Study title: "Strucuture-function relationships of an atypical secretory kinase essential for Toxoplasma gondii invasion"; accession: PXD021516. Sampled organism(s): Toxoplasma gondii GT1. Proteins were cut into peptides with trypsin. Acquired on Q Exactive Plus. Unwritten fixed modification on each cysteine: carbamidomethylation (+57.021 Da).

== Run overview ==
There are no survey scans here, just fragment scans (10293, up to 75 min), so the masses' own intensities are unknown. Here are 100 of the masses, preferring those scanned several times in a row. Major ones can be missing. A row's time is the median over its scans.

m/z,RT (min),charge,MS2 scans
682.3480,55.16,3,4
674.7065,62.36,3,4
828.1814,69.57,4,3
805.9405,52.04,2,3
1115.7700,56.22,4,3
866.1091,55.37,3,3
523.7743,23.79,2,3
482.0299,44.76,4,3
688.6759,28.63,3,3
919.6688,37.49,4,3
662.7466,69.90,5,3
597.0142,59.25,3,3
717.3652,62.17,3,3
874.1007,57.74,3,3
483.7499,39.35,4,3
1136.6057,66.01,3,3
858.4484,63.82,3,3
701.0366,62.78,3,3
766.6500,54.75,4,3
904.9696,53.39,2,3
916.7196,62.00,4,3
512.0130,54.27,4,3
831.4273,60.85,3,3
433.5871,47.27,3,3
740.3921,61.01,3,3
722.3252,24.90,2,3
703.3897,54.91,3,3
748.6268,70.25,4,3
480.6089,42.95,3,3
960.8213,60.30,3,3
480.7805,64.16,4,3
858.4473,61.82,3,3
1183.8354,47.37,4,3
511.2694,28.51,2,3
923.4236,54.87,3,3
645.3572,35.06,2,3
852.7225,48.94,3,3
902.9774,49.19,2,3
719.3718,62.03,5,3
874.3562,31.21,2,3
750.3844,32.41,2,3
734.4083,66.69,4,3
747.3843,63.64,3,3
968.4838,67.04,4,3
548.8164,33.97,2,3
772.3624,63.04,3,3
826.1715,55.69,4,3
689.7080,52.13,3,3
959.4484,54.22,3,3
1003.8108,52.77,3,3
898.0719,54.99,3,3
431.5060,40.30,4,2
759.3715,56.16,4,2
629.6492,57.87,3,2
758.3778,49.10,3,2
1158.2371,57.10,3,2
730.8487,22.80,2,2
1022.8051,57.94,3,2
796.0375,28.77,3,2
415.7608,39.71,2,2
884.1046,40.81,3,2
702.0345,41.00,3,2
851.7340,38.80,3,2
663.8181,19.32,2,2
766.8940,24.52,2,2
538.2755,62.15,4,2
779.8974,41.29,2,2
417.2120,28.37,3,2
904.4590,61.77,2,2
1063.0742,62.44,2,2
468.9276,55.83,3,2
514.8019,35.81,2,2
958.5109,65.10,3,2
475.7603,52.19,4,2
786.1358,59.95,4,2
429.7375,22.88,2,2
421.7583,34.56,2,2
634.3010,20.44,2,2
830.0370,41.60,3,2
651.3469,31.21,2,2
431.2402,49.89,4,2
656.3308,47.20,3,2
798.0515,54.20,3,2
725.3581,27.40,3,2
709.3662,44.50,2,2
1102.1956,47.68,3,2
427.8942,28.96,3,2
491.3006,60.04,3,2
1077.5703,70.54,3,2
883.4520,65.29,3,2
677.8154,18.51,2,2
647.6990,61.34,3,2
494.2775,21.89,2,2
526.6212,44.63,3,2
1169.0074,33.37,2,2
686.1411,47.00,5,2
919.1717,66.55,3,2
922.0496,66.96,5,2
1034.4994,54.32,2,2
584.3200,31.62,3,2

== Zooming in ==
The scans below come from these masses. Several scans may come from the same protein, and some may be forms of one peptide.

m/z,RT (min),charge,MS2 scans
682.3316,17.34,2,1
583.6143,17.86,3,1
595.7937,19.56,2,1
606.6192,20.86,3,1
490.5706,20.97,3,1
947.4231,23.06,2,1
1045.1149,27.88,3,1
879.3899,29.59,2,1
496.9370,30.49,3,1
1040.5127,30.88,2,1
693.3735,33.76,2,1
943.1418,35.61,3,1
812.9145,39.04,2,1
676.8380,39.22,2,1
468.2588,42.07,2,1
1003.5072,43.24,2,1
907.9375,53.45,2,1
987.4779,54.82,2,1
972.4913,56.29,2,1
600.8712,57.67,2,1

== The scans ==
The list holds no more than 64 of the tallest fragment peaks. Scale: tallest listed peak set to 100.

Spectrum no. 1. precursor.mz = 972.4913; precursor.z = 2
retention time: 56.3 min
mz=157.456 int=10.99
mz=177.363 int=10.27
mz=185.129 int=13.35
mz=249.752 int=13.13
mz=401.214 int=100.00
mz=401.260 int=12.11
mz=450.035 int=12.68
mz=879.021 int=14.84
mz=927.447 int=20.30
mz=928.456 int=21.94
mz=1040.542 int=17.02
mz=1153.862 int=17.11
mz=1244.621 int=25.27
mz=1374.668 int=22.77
Leading candidate: AAVDTLEGFLSLNPDPER, probability 60%
Peak assignments:
y3+	401.214
y8+	927.447
y9+	1040.542
y11+	1244.621
y17-NH3++	928.456

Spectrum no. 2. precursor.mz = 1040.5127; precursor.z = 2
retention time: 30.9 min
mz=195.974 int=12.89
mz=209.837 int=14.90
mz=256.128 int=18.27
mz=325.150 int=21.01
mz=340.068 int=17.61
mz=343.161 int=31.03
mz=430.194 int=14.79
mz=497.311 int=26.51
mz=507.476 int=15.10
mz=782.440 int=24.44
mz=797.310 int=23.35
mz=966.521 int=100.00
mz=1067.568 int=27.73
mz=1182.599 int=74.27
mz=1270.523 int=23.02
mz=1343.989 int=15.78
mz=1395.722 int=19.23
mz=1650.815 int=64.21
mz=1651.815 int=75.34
Leading candidate: SPSASPASNVDTPSPTSPVGPK, probability 90%
Peak assignments:
y5+	497.311
y8+	782.440
y10+	966.521
y11+	1067.568
y12+	1182.599
y14+	1395.722
y17+	1650.815
b4+	343.161
b5+	430.194
b4-H2O+	325.150
PSA internal	256.128
y17+ iso1	1651.815

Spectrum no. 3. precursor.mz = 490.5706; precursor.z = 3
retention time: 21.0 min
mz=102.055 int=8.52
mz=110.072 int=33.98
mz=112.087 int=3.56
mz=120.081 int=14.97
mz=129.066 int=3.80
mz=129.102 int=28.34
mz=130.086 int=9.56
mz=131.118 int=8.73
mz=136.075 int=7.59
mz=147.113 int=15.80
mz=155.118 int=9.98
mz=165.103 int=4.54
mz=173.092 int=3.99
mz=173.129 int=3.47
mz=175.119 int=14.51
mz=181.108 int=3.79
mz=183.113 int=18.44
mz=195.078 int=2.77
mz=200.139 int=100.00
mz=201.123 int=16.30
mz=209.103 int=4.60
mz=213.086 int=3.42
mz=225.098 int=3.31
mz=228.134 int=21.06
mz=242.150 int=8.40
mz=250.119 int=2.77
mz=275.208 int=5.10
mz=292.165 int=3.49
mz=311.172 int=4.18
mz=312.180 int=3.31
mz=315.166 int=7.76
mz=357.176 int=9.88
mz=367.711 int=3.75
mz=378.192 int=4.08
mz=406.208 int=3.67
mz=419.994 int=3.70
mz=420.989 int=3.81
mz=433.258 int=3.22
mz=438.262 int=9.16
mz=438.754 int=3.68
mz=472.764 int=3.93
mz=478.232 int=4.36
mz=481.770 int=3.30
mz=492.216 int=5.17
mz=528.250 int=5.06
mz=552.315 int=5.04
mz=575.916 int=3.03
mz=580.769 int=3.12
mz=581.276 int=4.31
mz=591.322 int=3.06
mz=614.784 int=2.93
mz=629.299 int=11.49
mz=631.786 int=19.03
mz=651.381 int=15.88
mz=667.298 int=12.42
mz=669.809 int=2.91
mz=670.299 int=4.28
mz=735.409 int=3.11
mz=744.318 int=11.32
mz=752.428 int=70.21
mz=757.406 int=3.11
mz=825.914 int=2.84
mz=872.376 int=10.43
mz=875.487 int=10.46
Leading candidate: IQDLQQDTSEHR, probability 99%
Peak assignments:
y1+	175.119
y2+	312.180
y4+	528.250
y5+	629.299
y6+	744.318
y7+	872.376
y10++	614.784
b2+	242.150
b3+	357.176
y8-NH3++	492.216
y11-H2O++	669.809
y11-NH3++	670.299
immonium E	102.055
immonium H	110.072
immonium R-NH3	112.087

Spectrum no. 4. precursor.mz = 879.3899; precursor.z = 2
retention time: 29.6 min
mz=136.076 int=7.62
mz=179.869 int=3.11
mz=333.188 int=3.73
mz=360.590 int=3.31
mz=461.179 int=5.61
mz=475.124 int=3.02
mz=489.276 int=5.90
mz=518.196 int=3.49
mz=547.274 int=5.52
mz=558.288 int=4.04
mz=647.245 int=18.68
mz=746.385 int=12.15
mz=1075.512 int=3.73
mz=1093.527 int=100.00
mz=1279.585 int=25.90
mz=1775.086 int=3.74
Leading candidate: GGSGGYGEPSYGAEGVGTR, probability 90%
Peak assignments:
y3+	333.188
y5+	489.276
y8+	746.385
y11+	1093.527
y11++	547.274
y13+	1279.585
y11-H2O+	1075.512
b6-H2O+	461.179
b7-H2O+	518.196
b8-H2O+	647.245
immonium Y	136.076

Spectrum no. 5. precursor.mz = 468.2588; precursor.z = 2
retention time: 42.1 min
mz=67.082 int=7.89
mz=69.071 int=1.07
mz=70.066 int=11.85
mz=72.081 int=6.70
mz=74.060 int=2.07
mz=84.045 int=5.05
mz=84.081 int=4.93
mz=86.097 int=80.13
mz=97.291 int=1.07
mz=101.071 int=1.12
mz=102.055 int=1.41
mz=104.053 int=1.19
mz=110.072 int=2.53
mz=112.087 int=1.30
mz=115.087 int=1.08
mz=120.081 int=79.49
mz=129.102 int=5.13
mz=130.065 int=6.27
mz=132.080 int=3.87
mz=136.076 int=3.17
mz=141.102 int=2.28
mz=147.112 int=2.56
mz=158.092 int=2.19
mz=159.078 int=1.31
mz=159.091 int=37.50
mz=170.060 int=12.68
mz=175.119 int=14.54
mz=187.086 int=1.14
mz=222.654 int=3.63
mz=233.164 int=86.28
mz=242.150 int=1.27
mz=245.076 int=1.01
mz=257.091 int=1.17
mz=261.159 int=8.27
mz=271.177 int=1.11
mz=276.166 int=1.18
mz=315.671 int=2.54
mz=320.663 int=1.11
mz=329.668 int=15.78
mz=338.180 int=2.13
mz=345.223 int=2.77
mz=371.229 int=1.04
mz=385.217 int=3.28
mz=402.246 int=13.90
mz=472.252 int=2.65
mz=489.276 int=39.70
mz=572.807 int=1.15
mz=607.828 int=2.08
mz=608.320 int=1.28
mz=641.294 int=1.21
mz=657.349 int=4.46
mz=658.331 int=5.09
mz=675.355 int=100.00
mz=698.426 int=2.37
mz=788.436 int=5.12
Leading candidate: FIWSGGIR, probability 99%
Peak assignments:
y1+	175.119
y3+	345.223
y4+	402.246
y5+	489.276
y6+	675.355
y6++	338.180
y7+	788.436
b2+	261.159
y1-NH3+	158.092
y2-NH3+	271.177
y4-NH3+	385.217
y5-NH3+	472.252
y6-H2O+	657.349
y6-NH3+	658.331
y6-NH3++	329.668
a2+	233.164
immonium L/I	86.097
immonium R-NH3	112.087
immonium F	120.081
immonium W	159.091

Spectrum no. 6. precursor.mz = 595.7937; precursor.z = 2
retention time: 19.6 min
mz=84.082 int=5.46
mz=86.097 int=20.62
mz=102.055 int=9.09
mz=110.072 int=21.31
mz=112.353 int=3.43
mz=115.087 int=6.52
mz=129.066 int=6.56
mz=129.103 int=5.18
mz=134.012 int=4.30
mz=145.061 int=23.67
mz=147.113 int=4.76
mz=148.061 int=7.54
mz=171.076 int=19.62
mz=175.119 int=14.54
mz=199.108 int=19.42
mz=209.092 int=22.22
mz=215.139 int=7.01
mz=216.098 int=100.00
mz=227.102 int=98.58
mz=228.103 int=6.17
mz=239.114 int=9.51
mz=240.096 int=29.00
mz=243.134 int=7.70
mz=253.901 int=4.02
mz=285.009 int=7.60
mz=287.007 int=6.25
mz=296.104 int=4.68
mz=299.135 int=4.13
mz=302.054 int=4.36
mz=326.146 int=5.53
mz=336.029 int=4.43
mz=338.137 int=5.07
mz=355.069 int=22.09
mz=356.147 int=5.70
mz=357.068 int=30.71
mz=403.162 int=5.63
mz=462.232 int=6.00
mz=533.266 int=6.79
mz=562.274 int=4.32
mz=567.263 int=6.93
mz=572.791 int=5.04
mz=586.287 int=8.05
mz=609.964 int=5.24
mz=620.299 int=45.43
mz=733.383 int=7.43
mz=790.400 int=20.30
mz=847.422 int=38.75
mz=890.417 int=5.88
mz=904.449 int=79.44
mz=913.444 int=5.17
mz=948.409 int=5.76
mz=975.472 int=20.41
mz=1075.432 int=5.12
Leading candidate: SGAAGGGLSATGER, probability 99%
Peak assignments:
y1+	175.119
y4+	462.232
y5+	533.266
y6+	620.299
y7+	733.383
y8+	790.400
y9+	847.422
y10+	904.449
y11+	975.472
b2+	145.061
b3+	216.098
b5-H2O+	326.146
GA internal	129.066
immonium L/I	86.097
immonium E	102.055

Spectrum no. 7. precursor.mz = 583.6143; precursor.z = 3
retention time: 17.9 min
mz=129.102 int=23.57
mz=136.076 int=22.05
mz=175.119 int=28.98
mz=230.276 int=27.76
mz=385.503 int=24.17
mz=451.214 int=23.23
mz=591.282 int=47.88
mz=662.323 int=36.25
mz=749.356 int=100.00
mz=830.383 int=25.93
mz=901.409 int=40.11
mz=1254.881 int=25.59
Leading candidate: GGDRGAASSAAVSASGSANR, probability 90%
Peak assignments:
y1+	175.119
y6+	591.282
y7+	662.323
y8+	749.356
b10+	830.383
b11+	901.409
b11++	451.214

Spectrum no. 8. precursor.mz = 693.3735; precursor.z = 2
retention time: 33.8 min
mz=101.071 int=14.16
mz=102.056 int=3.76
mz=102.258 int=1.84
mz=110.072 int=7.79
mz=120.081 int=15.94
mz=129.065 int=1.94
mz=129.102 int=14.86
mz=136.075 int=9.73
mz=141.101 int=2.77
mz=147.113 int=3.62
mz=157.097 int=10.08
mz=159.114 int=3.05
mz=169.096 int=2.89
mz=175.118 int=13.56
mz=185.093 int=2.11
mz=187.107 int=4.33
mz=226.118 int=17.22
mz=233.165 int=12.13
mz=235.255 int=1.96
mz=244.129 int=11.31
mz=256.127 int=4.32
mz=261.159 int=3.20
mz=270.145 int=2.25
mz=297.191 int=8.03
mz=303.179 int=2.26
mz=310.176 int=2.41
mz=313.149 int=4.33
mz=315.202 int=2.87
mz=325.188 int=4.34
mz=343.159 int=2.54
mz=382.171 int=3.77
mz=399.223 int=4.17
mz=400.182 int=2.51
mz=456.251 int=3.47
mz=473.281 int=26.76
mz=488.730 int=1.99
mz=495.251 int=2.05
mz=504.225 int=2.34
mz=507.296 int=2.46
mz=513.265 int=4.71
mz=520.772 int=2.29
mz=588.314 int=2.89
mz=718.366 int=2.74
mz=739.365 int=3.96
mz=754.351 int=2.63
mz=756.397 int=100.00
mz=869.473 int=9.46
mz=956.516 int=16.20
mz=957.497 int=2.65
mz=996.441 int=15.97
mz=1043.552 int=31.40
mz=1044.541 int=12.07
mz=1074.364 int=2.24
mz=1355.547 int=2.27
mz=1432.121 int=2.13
Leading candidate: VGSVSSLPADGLQR, probability 99%
Peak assignments:
y1+	175.118
y2+	303.179
y4+	473.281
y5+	588.314
y7+	756.397
y8+	869.473
y9+	956.516
y10+	1043.552
b2+	157.097
b3+	244.129
y4-NH3+	456.251
y7-NH3+	739.365
y10-H2O++	513.265
b3-H2O+	226.118
b4-H2O+	325.188
a2+	129.102
PA-CO internal	141.101
SV-CO internal	159.114
PA internal	169.096
SV internal	187.107
immonium Q	101.071

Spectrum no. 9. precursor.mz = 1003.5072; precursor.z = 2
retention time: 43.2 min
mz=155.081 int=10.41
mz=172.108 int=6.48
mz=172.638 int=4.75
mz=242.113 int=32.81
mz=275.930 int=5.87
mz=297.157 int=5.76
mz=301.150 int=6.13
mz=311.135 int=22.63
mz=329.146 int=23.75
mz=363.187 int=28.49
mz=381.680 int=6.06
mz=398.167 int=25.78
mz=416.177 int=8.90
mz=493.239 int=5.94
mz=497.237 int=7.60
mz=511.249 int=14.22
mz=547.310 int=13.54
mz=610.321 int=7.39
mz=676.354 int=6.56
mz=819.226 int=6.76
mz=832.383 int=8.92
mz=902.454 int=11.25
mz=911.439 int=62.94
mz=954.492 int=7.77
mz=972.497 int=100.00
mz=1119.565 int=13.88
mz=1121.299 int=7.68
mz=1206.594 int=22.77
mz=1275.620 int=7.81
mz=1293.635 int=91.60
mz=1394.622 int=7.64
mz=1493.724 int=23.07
Leading candidate: ALPGSSSISSFPAQEALSEK, probability 90%
Peak assignments:
y3+	363.187
y5+	547.310
y6+	676.354
y9+	972.497
y10+	1119.565
y11+	1206.594
y12+	1293.635
y14+	1493.724
y18++	911.439
y9-H2O+	954.492
y12-H2O+	1275.620
y18-H2O++	902.454
PG internal	155.081
PGS internal	242.113
PAQ internal	297.157
AQE-H2O internal	311.135
AQE internal	329.146
PGSSS internal	416.177
PAQEA internal	497.237
PAQEAL internal	610.321

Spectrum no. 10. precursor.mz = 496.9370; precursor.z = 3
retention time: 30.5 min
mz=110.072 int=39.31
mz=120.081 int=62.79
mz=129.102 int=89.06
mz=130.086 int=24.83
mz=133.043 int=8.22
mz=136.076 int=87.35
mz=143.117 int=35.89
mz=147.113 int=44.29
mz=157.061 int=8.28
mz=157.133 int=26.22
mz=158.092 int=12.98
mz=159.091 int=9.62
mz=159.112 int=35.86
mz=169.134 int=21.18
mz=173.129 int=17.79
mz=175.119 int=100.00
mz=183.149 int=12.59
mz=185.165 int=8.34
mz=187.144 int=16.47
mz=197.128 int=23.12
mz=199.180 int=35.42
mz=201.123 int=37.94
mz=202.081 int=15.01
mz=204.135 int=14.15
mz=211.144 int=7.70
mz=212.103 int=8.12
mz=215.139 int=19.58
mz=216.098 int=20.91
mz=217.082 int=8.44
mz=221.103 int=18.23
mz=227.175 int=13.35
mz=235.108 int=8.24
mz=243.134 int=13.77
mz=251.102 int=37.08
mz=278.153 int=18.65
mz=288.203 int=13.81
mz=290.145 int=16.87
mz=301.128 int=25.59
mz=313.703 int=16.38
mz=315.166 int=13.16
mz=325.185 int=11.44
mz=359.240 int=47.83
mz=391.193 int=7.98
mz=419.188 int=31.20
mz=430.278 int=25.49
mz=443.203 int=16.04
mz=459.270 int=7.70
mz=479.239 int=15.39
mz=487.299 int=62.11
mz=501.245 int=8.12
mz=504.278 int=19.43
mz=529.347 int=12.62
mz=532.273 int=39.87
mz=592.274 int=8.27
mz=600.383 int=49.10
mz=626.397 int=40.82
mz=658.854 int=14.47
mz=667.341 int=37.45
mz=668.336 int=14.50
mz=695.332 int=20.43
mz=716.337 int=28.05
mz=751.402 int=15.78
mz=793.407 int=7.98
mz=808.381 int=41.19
Leading candidate: YHAAYKEPVALAR, probability 99%
Peak assignments:
y1+	175.119
y3+	359.240
y4+	430.278
y5+	529.347
y6+	626.397
y6++	313.703
b2+	301.128
b4+	443.203
y1-NH3+	158.092
immonium H	110.072
immonium Y	136.076

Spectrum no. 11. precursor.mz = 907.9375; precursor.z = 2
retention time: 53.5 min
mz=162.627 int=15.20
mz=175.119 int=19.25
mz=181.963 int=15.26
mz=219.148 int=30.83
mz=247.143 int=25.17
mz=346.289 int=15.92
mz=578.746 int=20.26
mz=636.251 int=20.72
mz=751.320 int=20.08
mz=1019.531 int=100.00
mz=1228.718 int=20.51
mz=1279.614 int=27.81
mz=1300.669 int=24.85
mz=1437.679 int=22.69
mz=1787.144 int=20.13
Leading candidate: VFMSAMEPYMLSVGPR, probability 90%
Peak assignments:
y1+	175.119
y9+	1019.531
y11+	1279.614
y13+	1437.679
b2+	247.143
a2+	219.148

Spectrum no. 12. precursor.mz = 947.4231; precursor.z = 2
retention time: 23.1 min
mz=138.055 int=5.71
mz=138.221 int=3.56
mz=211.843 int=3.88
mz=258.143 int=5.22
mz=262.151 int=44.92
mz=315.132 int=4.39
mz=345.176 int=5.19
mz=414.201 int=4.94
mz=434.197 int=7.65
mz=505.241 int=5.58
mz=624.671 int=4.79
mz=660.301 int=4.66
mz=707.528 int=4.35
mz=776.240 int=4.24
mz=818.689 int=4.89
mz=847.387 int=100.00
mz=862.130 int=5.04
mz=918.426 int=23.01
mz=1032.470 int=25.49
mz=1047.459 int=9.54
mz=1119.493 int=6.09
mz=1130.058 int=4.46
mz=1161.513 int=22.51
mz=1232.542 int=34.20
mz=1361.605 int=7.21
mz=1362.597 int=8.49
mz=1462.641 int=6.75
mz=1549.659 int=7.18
Leading candidate: TGVSSTEAENAPSSAAGDSR, probability 99%
Peak assignments:
y2+	262.151
y4+	434.197
y5+	505.241
y9+	847.387
y10+	918.426
y11+	1032.470
y12+	1161.513
y13+	1232.542
y14+	1361.605
y15+	1462.641
y16+	1549.659
b3+	258.143
b4+	345.176
b11+	1047.459
b5-H2O+	414.201
y14+ iso1	1362.597

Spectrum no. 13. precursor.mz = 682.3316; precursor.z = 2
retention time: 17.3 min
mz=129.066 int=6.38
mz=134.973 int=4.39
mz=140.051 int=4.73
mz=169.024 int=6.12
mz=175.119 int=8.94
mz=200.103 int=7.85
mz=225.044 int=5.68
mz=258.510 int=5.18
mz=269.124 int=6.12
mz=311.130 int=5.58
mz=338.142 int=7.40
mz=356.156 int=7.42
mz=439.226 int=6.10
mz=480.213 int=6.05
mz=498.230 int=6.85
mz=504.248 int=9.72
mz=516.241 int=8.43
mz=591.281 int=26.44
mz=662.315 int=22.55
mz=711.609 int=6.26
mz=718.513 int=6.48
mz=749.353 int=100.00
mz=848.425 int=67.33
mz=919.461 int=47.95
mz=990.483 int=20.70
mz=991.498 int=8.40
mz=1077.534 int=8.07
Compared with scan 7, this peptide measures about 385.17 Da lighter. The peaks in common include that scan's y1+, y6+, y7+ and y8+. Moved by the same mass: scan 7's b11+ to 516.241 (b7+ here).
Leading candidate: GAASSAAVSASGSANR, probability 99%
Peak assignments:
y1+	175.119
y5+	504.248
y6+	591.281
y7+	662.315
y8+	749.353
y9+	848.425
y10+	919.461
y11+	990.483
y12+	1077.534
b2+	129.066
b3+	200.103
b7+	516.241
b4-H2O+	269.124
b5-H2O+	356.156
b7-H2O+	498.230

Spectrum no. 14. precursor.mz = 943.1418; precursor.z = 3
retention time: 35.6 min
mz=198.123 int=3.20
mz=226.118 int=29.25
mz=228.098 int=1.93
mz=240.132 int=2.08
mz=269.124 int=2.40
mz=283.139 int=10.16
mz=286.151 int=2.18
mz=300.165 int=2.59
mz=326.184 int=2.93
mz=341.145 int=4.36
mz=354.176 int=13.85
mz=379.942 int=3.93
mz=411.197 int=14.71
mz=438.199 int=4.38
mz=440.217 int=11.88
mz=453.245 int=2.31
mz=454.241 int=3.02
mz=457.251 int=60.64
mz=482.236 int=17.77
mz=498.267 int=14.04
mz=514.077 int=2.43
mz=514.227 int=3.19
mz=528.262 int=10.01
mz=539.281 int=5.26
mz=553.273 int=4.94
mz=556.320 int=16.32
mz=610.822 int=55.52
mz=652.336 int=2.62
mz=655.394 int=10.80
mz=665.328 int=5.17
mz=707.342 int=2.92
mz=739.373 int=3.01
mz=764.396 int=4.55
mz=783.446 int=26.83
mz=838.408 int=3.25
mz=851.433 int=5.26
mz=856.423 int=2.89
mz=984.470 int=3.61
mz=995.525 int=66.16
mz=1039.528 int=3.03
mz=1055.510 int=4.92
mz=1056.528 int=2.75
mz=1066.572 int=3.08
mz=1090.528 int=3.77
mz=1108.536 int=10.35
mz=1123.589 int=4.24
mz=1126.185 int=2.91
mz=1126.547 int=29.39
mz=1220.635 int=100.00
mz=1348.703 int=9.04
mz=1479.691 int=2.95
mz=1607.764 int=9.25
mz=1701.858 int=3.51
Leading candidate: ASTGASGPGGLQAAPAGGAGAPGAPDGAVVPQGR, probability 90%
Peak assignments:
y4+	457.251
y5+	556.320
y6+	655.394
y8+	783.446
y10+	995.525
y10++	498.267
y11+	1066.572
y12+	1123.589
y13+	1220.635
y13++	610.822
y15+	1348.703
y20+	1701.858
y20++	851.433
b11+	856.423
b12+	984.470
b13+	1055.510
b14+	1126.547
b19+	1479.691
b21+	1607.764
y4-NH3+	440.217
b7-H2O+	514.227
b11-H2O+	838.408
b14-H2O+	1108.536
PQ-CO internal	198.123
PQ internal	226.118
AAP internal	240.132
GPGG internal	269.124
PQG internal	283.139
GAPD internal	341.145
PAGGA internal	354.176
PAGGAG internal	411.197
PGAPD internal	438.199
PGGLQ internal	453.245
PDGAVV internal	539.281

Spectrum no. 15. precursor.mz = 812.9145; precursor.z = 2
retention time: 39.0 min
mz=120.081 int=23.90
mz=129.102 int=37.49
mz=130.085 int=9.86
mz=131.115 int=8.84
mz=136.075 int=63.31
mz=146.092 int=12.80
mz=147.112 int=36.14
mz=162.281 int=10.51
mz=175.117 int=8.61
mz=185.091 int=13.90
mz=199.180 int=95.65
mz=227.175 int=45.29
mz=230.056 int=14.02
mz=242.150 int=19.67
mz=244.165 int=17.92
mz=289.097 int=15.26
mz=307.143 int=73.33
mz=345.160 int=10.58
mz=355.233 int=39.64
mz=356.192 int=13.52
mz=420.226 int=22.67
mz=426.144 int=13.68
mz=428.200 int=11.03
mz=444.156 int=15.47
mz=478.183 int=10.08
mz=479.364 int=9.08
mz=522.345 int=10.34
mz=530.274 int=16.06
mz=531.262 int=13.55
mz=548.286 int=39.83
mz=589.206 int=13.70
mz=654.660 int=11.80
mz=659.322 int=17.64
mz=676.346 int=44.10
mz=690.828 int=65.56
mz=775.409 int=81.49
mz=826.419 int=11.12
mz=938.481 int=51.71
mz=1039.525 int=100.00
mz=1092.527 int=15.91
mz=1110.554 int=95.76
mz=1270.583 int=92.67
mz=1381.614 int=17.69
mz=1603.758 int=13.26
Leading candidate: LLQCATYVQQLCK, probability 99%
Peak assignments:
y1+	147.112
y2+	307.143
y3+	420.226
y4+	548.286
y5+	676.346
y6+	775.409
y7+	938.481
y8+	1039.525
y9+	1110.554
y10+	1270.583
b2+	227.175
b3+	355.233
y1-H2O+	129.102
y1-NH3+	130.085
y4-H2O+	530.274
y4-NH3+	531.262
y5-NH3+	659.322
y11-NH3+	1381.614
y11-H2O++	690.828
a2+	199.180
LQ internal	242.150
QC internal	289.097
VQQ internal	356.192
immonium Y	136.075

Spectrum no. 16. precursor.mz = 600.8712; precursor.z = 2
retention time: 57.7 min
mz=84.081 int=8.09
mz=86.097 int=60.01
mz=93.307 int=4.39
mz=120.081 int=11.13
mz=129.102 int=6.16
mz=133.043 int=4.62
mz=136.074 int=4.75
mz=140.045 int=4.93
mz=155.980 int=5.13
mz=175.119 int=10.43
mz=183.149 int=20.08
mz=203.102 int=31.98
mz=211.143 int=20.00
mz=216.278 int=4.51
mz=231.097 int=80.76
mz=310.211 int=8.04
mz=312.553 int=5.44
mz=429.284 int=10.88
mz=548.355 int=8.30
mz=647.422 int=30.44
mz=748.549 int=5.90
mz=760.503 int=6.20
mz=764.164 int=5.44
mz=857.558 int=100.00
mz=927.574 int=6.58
Leading candidate: TEIPIVILFR, probability 99%
Peak assignments:
y1+	175.119
y4+	548.355
y5+	647.422
y6+	760.503
y7+	857.558
y7++	429.284
b2+	231.097
a2+	203.102
IP-CO internal	183.149
IP internal	211.143
PIV internal	310.211
immonium L/I	86.097
immonium F	120.081

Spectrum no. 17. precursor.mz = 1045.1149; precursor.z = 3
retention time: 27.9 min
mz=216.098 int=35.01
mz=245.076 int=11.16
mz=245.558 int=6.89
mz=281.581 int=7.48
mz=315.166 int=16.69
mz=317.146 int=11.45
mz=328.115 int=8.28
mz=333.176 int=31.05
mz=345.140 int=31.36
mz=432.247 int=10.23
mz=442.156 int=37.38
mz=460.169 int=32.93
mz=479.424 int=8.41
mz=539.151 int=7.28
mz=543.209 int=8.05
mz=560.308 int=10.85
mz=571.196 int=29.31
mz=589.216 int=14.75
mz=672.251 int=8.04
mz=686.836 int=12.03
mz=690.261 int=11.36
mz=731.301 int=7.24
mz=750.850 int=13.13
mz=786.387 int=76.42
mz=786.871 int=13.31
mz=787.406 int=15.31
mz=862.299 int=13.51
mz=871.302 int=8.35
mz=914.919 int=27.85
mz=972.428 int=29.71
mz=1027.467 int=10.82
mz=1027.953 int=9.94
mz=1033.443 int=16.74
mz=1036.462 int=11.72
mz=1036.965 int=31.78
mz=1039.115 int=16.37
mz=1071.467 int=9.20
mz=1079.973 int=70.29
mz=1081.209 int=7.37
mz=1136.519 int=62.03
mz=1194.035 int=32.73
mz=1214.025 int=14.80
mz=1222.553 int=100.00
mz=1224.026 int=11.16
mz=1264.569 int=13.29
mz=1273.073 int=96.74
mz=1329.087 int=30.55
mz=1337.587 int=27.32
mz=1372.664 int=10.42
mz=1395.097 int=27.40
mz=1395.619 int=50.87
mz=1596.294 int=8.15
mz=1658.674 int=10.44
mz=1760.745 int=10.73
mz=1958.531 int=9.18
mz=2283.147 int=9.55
Leading candidate: TGGEDETGDLSQDQEAEGNREEPEQVEGK, probability 99%
Peak assignments:
y3+	333.176
y4+	432.247
y5+	560.308
y7+	786.387
y13++	750.850
y16++	914.919
y17++	972.428
y18++	1036.462
y19++	1079.973
y20++	1136.519
y21++	1194.035
y22++	1222.553
y23++	1273.073
y24++	1337.587
y25++	1395.097
b3+	216.098
b4+	345.140
b5+	460.169
b6+	589.216
b7+	690.261
b9+	862.299
y3-H2O+	315.166
y9-NH3+	1027.467
y18-NH3++	1027.953
y19-NH3++	1071.467
y22-NH3++	1214.025
y23-NH3++	1264.569
y24-NH3++	1329.087
b5-H2O+	442.156
b6-H2O+	571.196
b7-H2O+	672.251
a4+	317.146
prec-H2O+++	1039.115
ED internal	245.076

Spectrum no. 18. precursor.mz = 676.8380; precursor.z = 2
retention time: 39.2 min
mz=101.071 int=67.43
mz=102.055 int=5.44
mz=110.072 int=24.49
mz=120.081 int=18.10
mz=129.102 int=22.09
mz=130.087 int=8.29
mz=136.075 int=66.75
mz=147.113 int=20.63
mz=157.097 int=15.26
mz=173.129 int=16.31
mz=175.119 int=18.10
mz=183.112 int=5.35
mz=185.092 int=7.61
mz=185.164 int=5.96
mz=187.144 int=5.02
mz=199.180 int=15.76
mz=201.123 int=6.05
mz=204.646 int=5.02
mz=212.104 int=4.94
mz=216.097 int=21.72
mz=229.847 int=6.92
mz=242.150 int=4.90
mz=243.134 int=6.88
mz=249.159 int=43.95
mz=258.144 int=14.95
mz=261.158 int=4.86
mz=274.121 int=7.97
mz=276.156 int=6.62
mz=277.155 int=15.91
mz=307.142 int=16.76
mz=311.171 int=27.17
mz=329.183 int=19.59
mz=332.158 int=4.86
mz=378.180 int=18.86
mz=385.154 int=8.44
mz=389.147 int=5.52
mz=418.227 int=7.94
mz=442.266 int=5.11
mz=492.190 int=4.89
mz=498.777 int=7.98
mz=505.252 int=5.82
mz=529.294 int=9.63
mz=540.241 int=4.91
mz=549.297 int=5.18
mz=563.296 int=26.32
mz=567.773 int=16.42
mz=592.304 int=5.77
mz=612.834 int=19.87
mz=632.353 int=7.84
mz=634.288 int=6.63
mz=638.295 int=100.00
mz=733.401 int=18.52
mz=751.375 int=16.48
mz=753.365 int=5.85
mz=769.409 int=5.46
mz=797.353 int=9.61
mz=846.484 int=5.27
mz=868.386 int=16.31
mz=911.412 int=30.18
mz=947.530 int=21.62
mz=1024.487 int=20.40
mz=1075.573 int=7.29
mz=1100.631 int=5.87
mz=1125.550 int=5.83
Leading candidate: ISQICIPYACK, probability 99%
Peak assignments:
y1+	147.113
y2+	307.142
y3+	378.180
y5+	638.295
y6+	751.375
y7+	911.412
y8+	1024.487
b2+	201.123
b3+	329.183
b4+	442.266
y1-H2O+	129.102
y1-NH3+	130.087
b2-H2O+	183.112
b3-H2O+	311.171
a2+	173.129
PYA internal	332.158
PYAC internal	492.190
immonium Q	101.071
immonium Y	136.075

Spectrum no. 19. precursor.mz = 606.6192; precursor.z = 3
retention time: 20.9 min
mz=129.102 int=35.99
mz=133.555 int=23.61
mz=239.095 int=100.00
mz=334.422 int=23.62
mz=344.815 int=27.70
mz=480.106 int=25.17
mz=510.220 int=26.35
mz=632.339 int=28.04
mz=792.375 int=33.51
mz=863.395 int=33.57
Leading candidate: KQEQTNEPACGASIER, probability 60%
Peak assignments:
y6+	632.339
y7+	792.375
y8+	863.395

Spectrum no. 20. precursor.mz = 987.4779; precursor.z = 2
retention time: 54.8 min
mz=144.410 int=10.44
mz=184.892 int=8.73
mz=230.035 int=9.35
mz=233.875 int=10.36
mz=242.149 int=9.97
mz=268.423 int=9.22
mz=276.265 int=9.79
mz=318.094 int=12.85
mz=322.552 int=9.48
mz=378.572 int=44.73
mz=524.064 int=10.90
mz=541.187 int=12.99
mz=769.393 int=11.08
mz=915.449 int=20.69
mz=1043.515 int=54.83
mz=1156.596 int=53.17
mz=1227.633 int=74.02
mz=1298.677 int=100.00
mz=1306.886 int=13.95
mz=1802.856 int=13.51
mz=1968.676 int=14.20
Leading candidate: TASDDSVAALQEFTSLYR, probability 90%
Peak assignments:
y7+	915.449
y8+	1043.515
y9+	1156.596
y10+	1227.633
y11+	1298.677
y6-NH3+	769.393
LQ internal	242.149
SDD internal	318.094

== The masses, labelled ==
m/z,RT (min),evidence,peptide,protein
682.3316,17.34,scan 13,GAASSAAVSASGSANR,LsmAD domain-containing protein (S7WJ46)
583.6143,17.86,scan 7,GGDRGAASSAAVSASGSANR,LsmAD domain-containing protein (S7WJ46)
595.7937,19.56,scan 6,SGAAGGGLSATGER,LsmAD domain-containing protein (S7WJ46)
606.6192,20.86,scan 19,KQEQTNEPACGASIER (uncertain),"PH domain-containing protein (S7VXH6), if the peptide is right"
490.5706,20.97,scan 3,IQDLQQDTSEHR,Prefoldin subunit protein (A0A125YPK4)
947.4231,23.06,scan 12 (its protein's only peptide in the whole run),TGVSSTEAENAPSSAAGDSR,Uncharacterized protein (S7V2V9) (rests on one peptide)
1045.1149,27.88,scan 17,TGGEDETGDLSQDQEAEGNREEPEQVEGK,Trypsin domain-containing protein (S7UXW4)
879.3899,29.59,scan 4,GGSGGYGEPSYGAEGVGTR,DNA-directed RNA polymerase subunit beta (A0A125YPG5)
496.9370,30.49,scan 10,YHAAYKEPVALAR,Integral membrane bound transporter domain-containing protein (S7W2W0)
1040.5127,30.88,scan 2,SPSASPASNVDTPSPTSPVGPK,Integral membrane bound transporter domain-containing protein (S7W2W0)
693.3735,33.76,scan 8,VGSVSSLPADGLQR,PH domain-containing protein (S7VXH6)
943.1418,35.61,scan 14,ASTGASGPGGLQAAPAGGAGAPGAPDGAVVPQGR,LsmAD domain-containing protein (S7WJ46)
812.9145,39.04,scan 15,LLQCATYVQQLCK,Integral membrane bound transporter domain-containing protein (S7W2W0)
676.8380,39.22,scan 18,ISQICIPYACK,DNA-directed RNA polymerase subunit beta (A0A125YPG5)
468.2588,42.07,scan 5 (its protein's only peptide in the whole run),FIWSGGIR,Ribosomal protein RPL31 (A0A125YYY2) (rests on one peptide)
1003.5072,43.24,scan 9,ALPGSSSISSFPAQEALSEK,Trypsin domain-containing protein (S7UXW4)
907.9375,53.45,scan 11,VFMSAMEPYMLSVGPR,Integral membrane bound transporter domain-containing protein (S7W2W0)
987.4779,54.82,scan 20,TASDDSVAALQEFTSLYR,PH domain-containing protein (S7VXH6)
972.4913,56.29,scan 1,AAVDTLEGFLSLNPDPER (uncertain),"Histone arginine methyltransferase PRMT3 (S7UNH6), if the peptide is right"
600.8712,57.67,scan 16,TEIPIVILFR,DNA-directed RNA polymerase subunit beta (A0A125YPG5)

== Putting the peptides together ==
- Scans 2, 10, 11 and 15: 4 peptides of Integral membrane bound transporter domain-containing protein (TGGT1_284780, S7W2W0). These scans cover residues 519-534, 548-560, 673-694 and 837-849 of its 1600 residues.
- Scans 4, 16 and 18: 3 peptides of DNA-directed RNA polymerase subunit beta (TGGT1_258210, A0A125YPG5). These scans cover residues 7-25, 338-347 and 1229-1239 of its 1259 residues.
- Scans 6, 7, 13 and 14: 4 peptides of LsmAD domain-containing protein (TGGT1_231440, S7WJ46). These scans cover residues 347-380 and 731-764 of its 1524 residues.
- Scans 8 and 20: 2 peptides of PH domain-containing protein (TGGT1_294630, S7VXH6). These scans cover residues 103-116 and 415-432 of its 880 residues. Scan 19 may belong here too.
- Scans 9 and 17: 2 peptides of Trypsin domain-containing protein (TGGT1_262920, S7UXW4). These scans cover residues 648-676 and 706-725 of its 972 residues.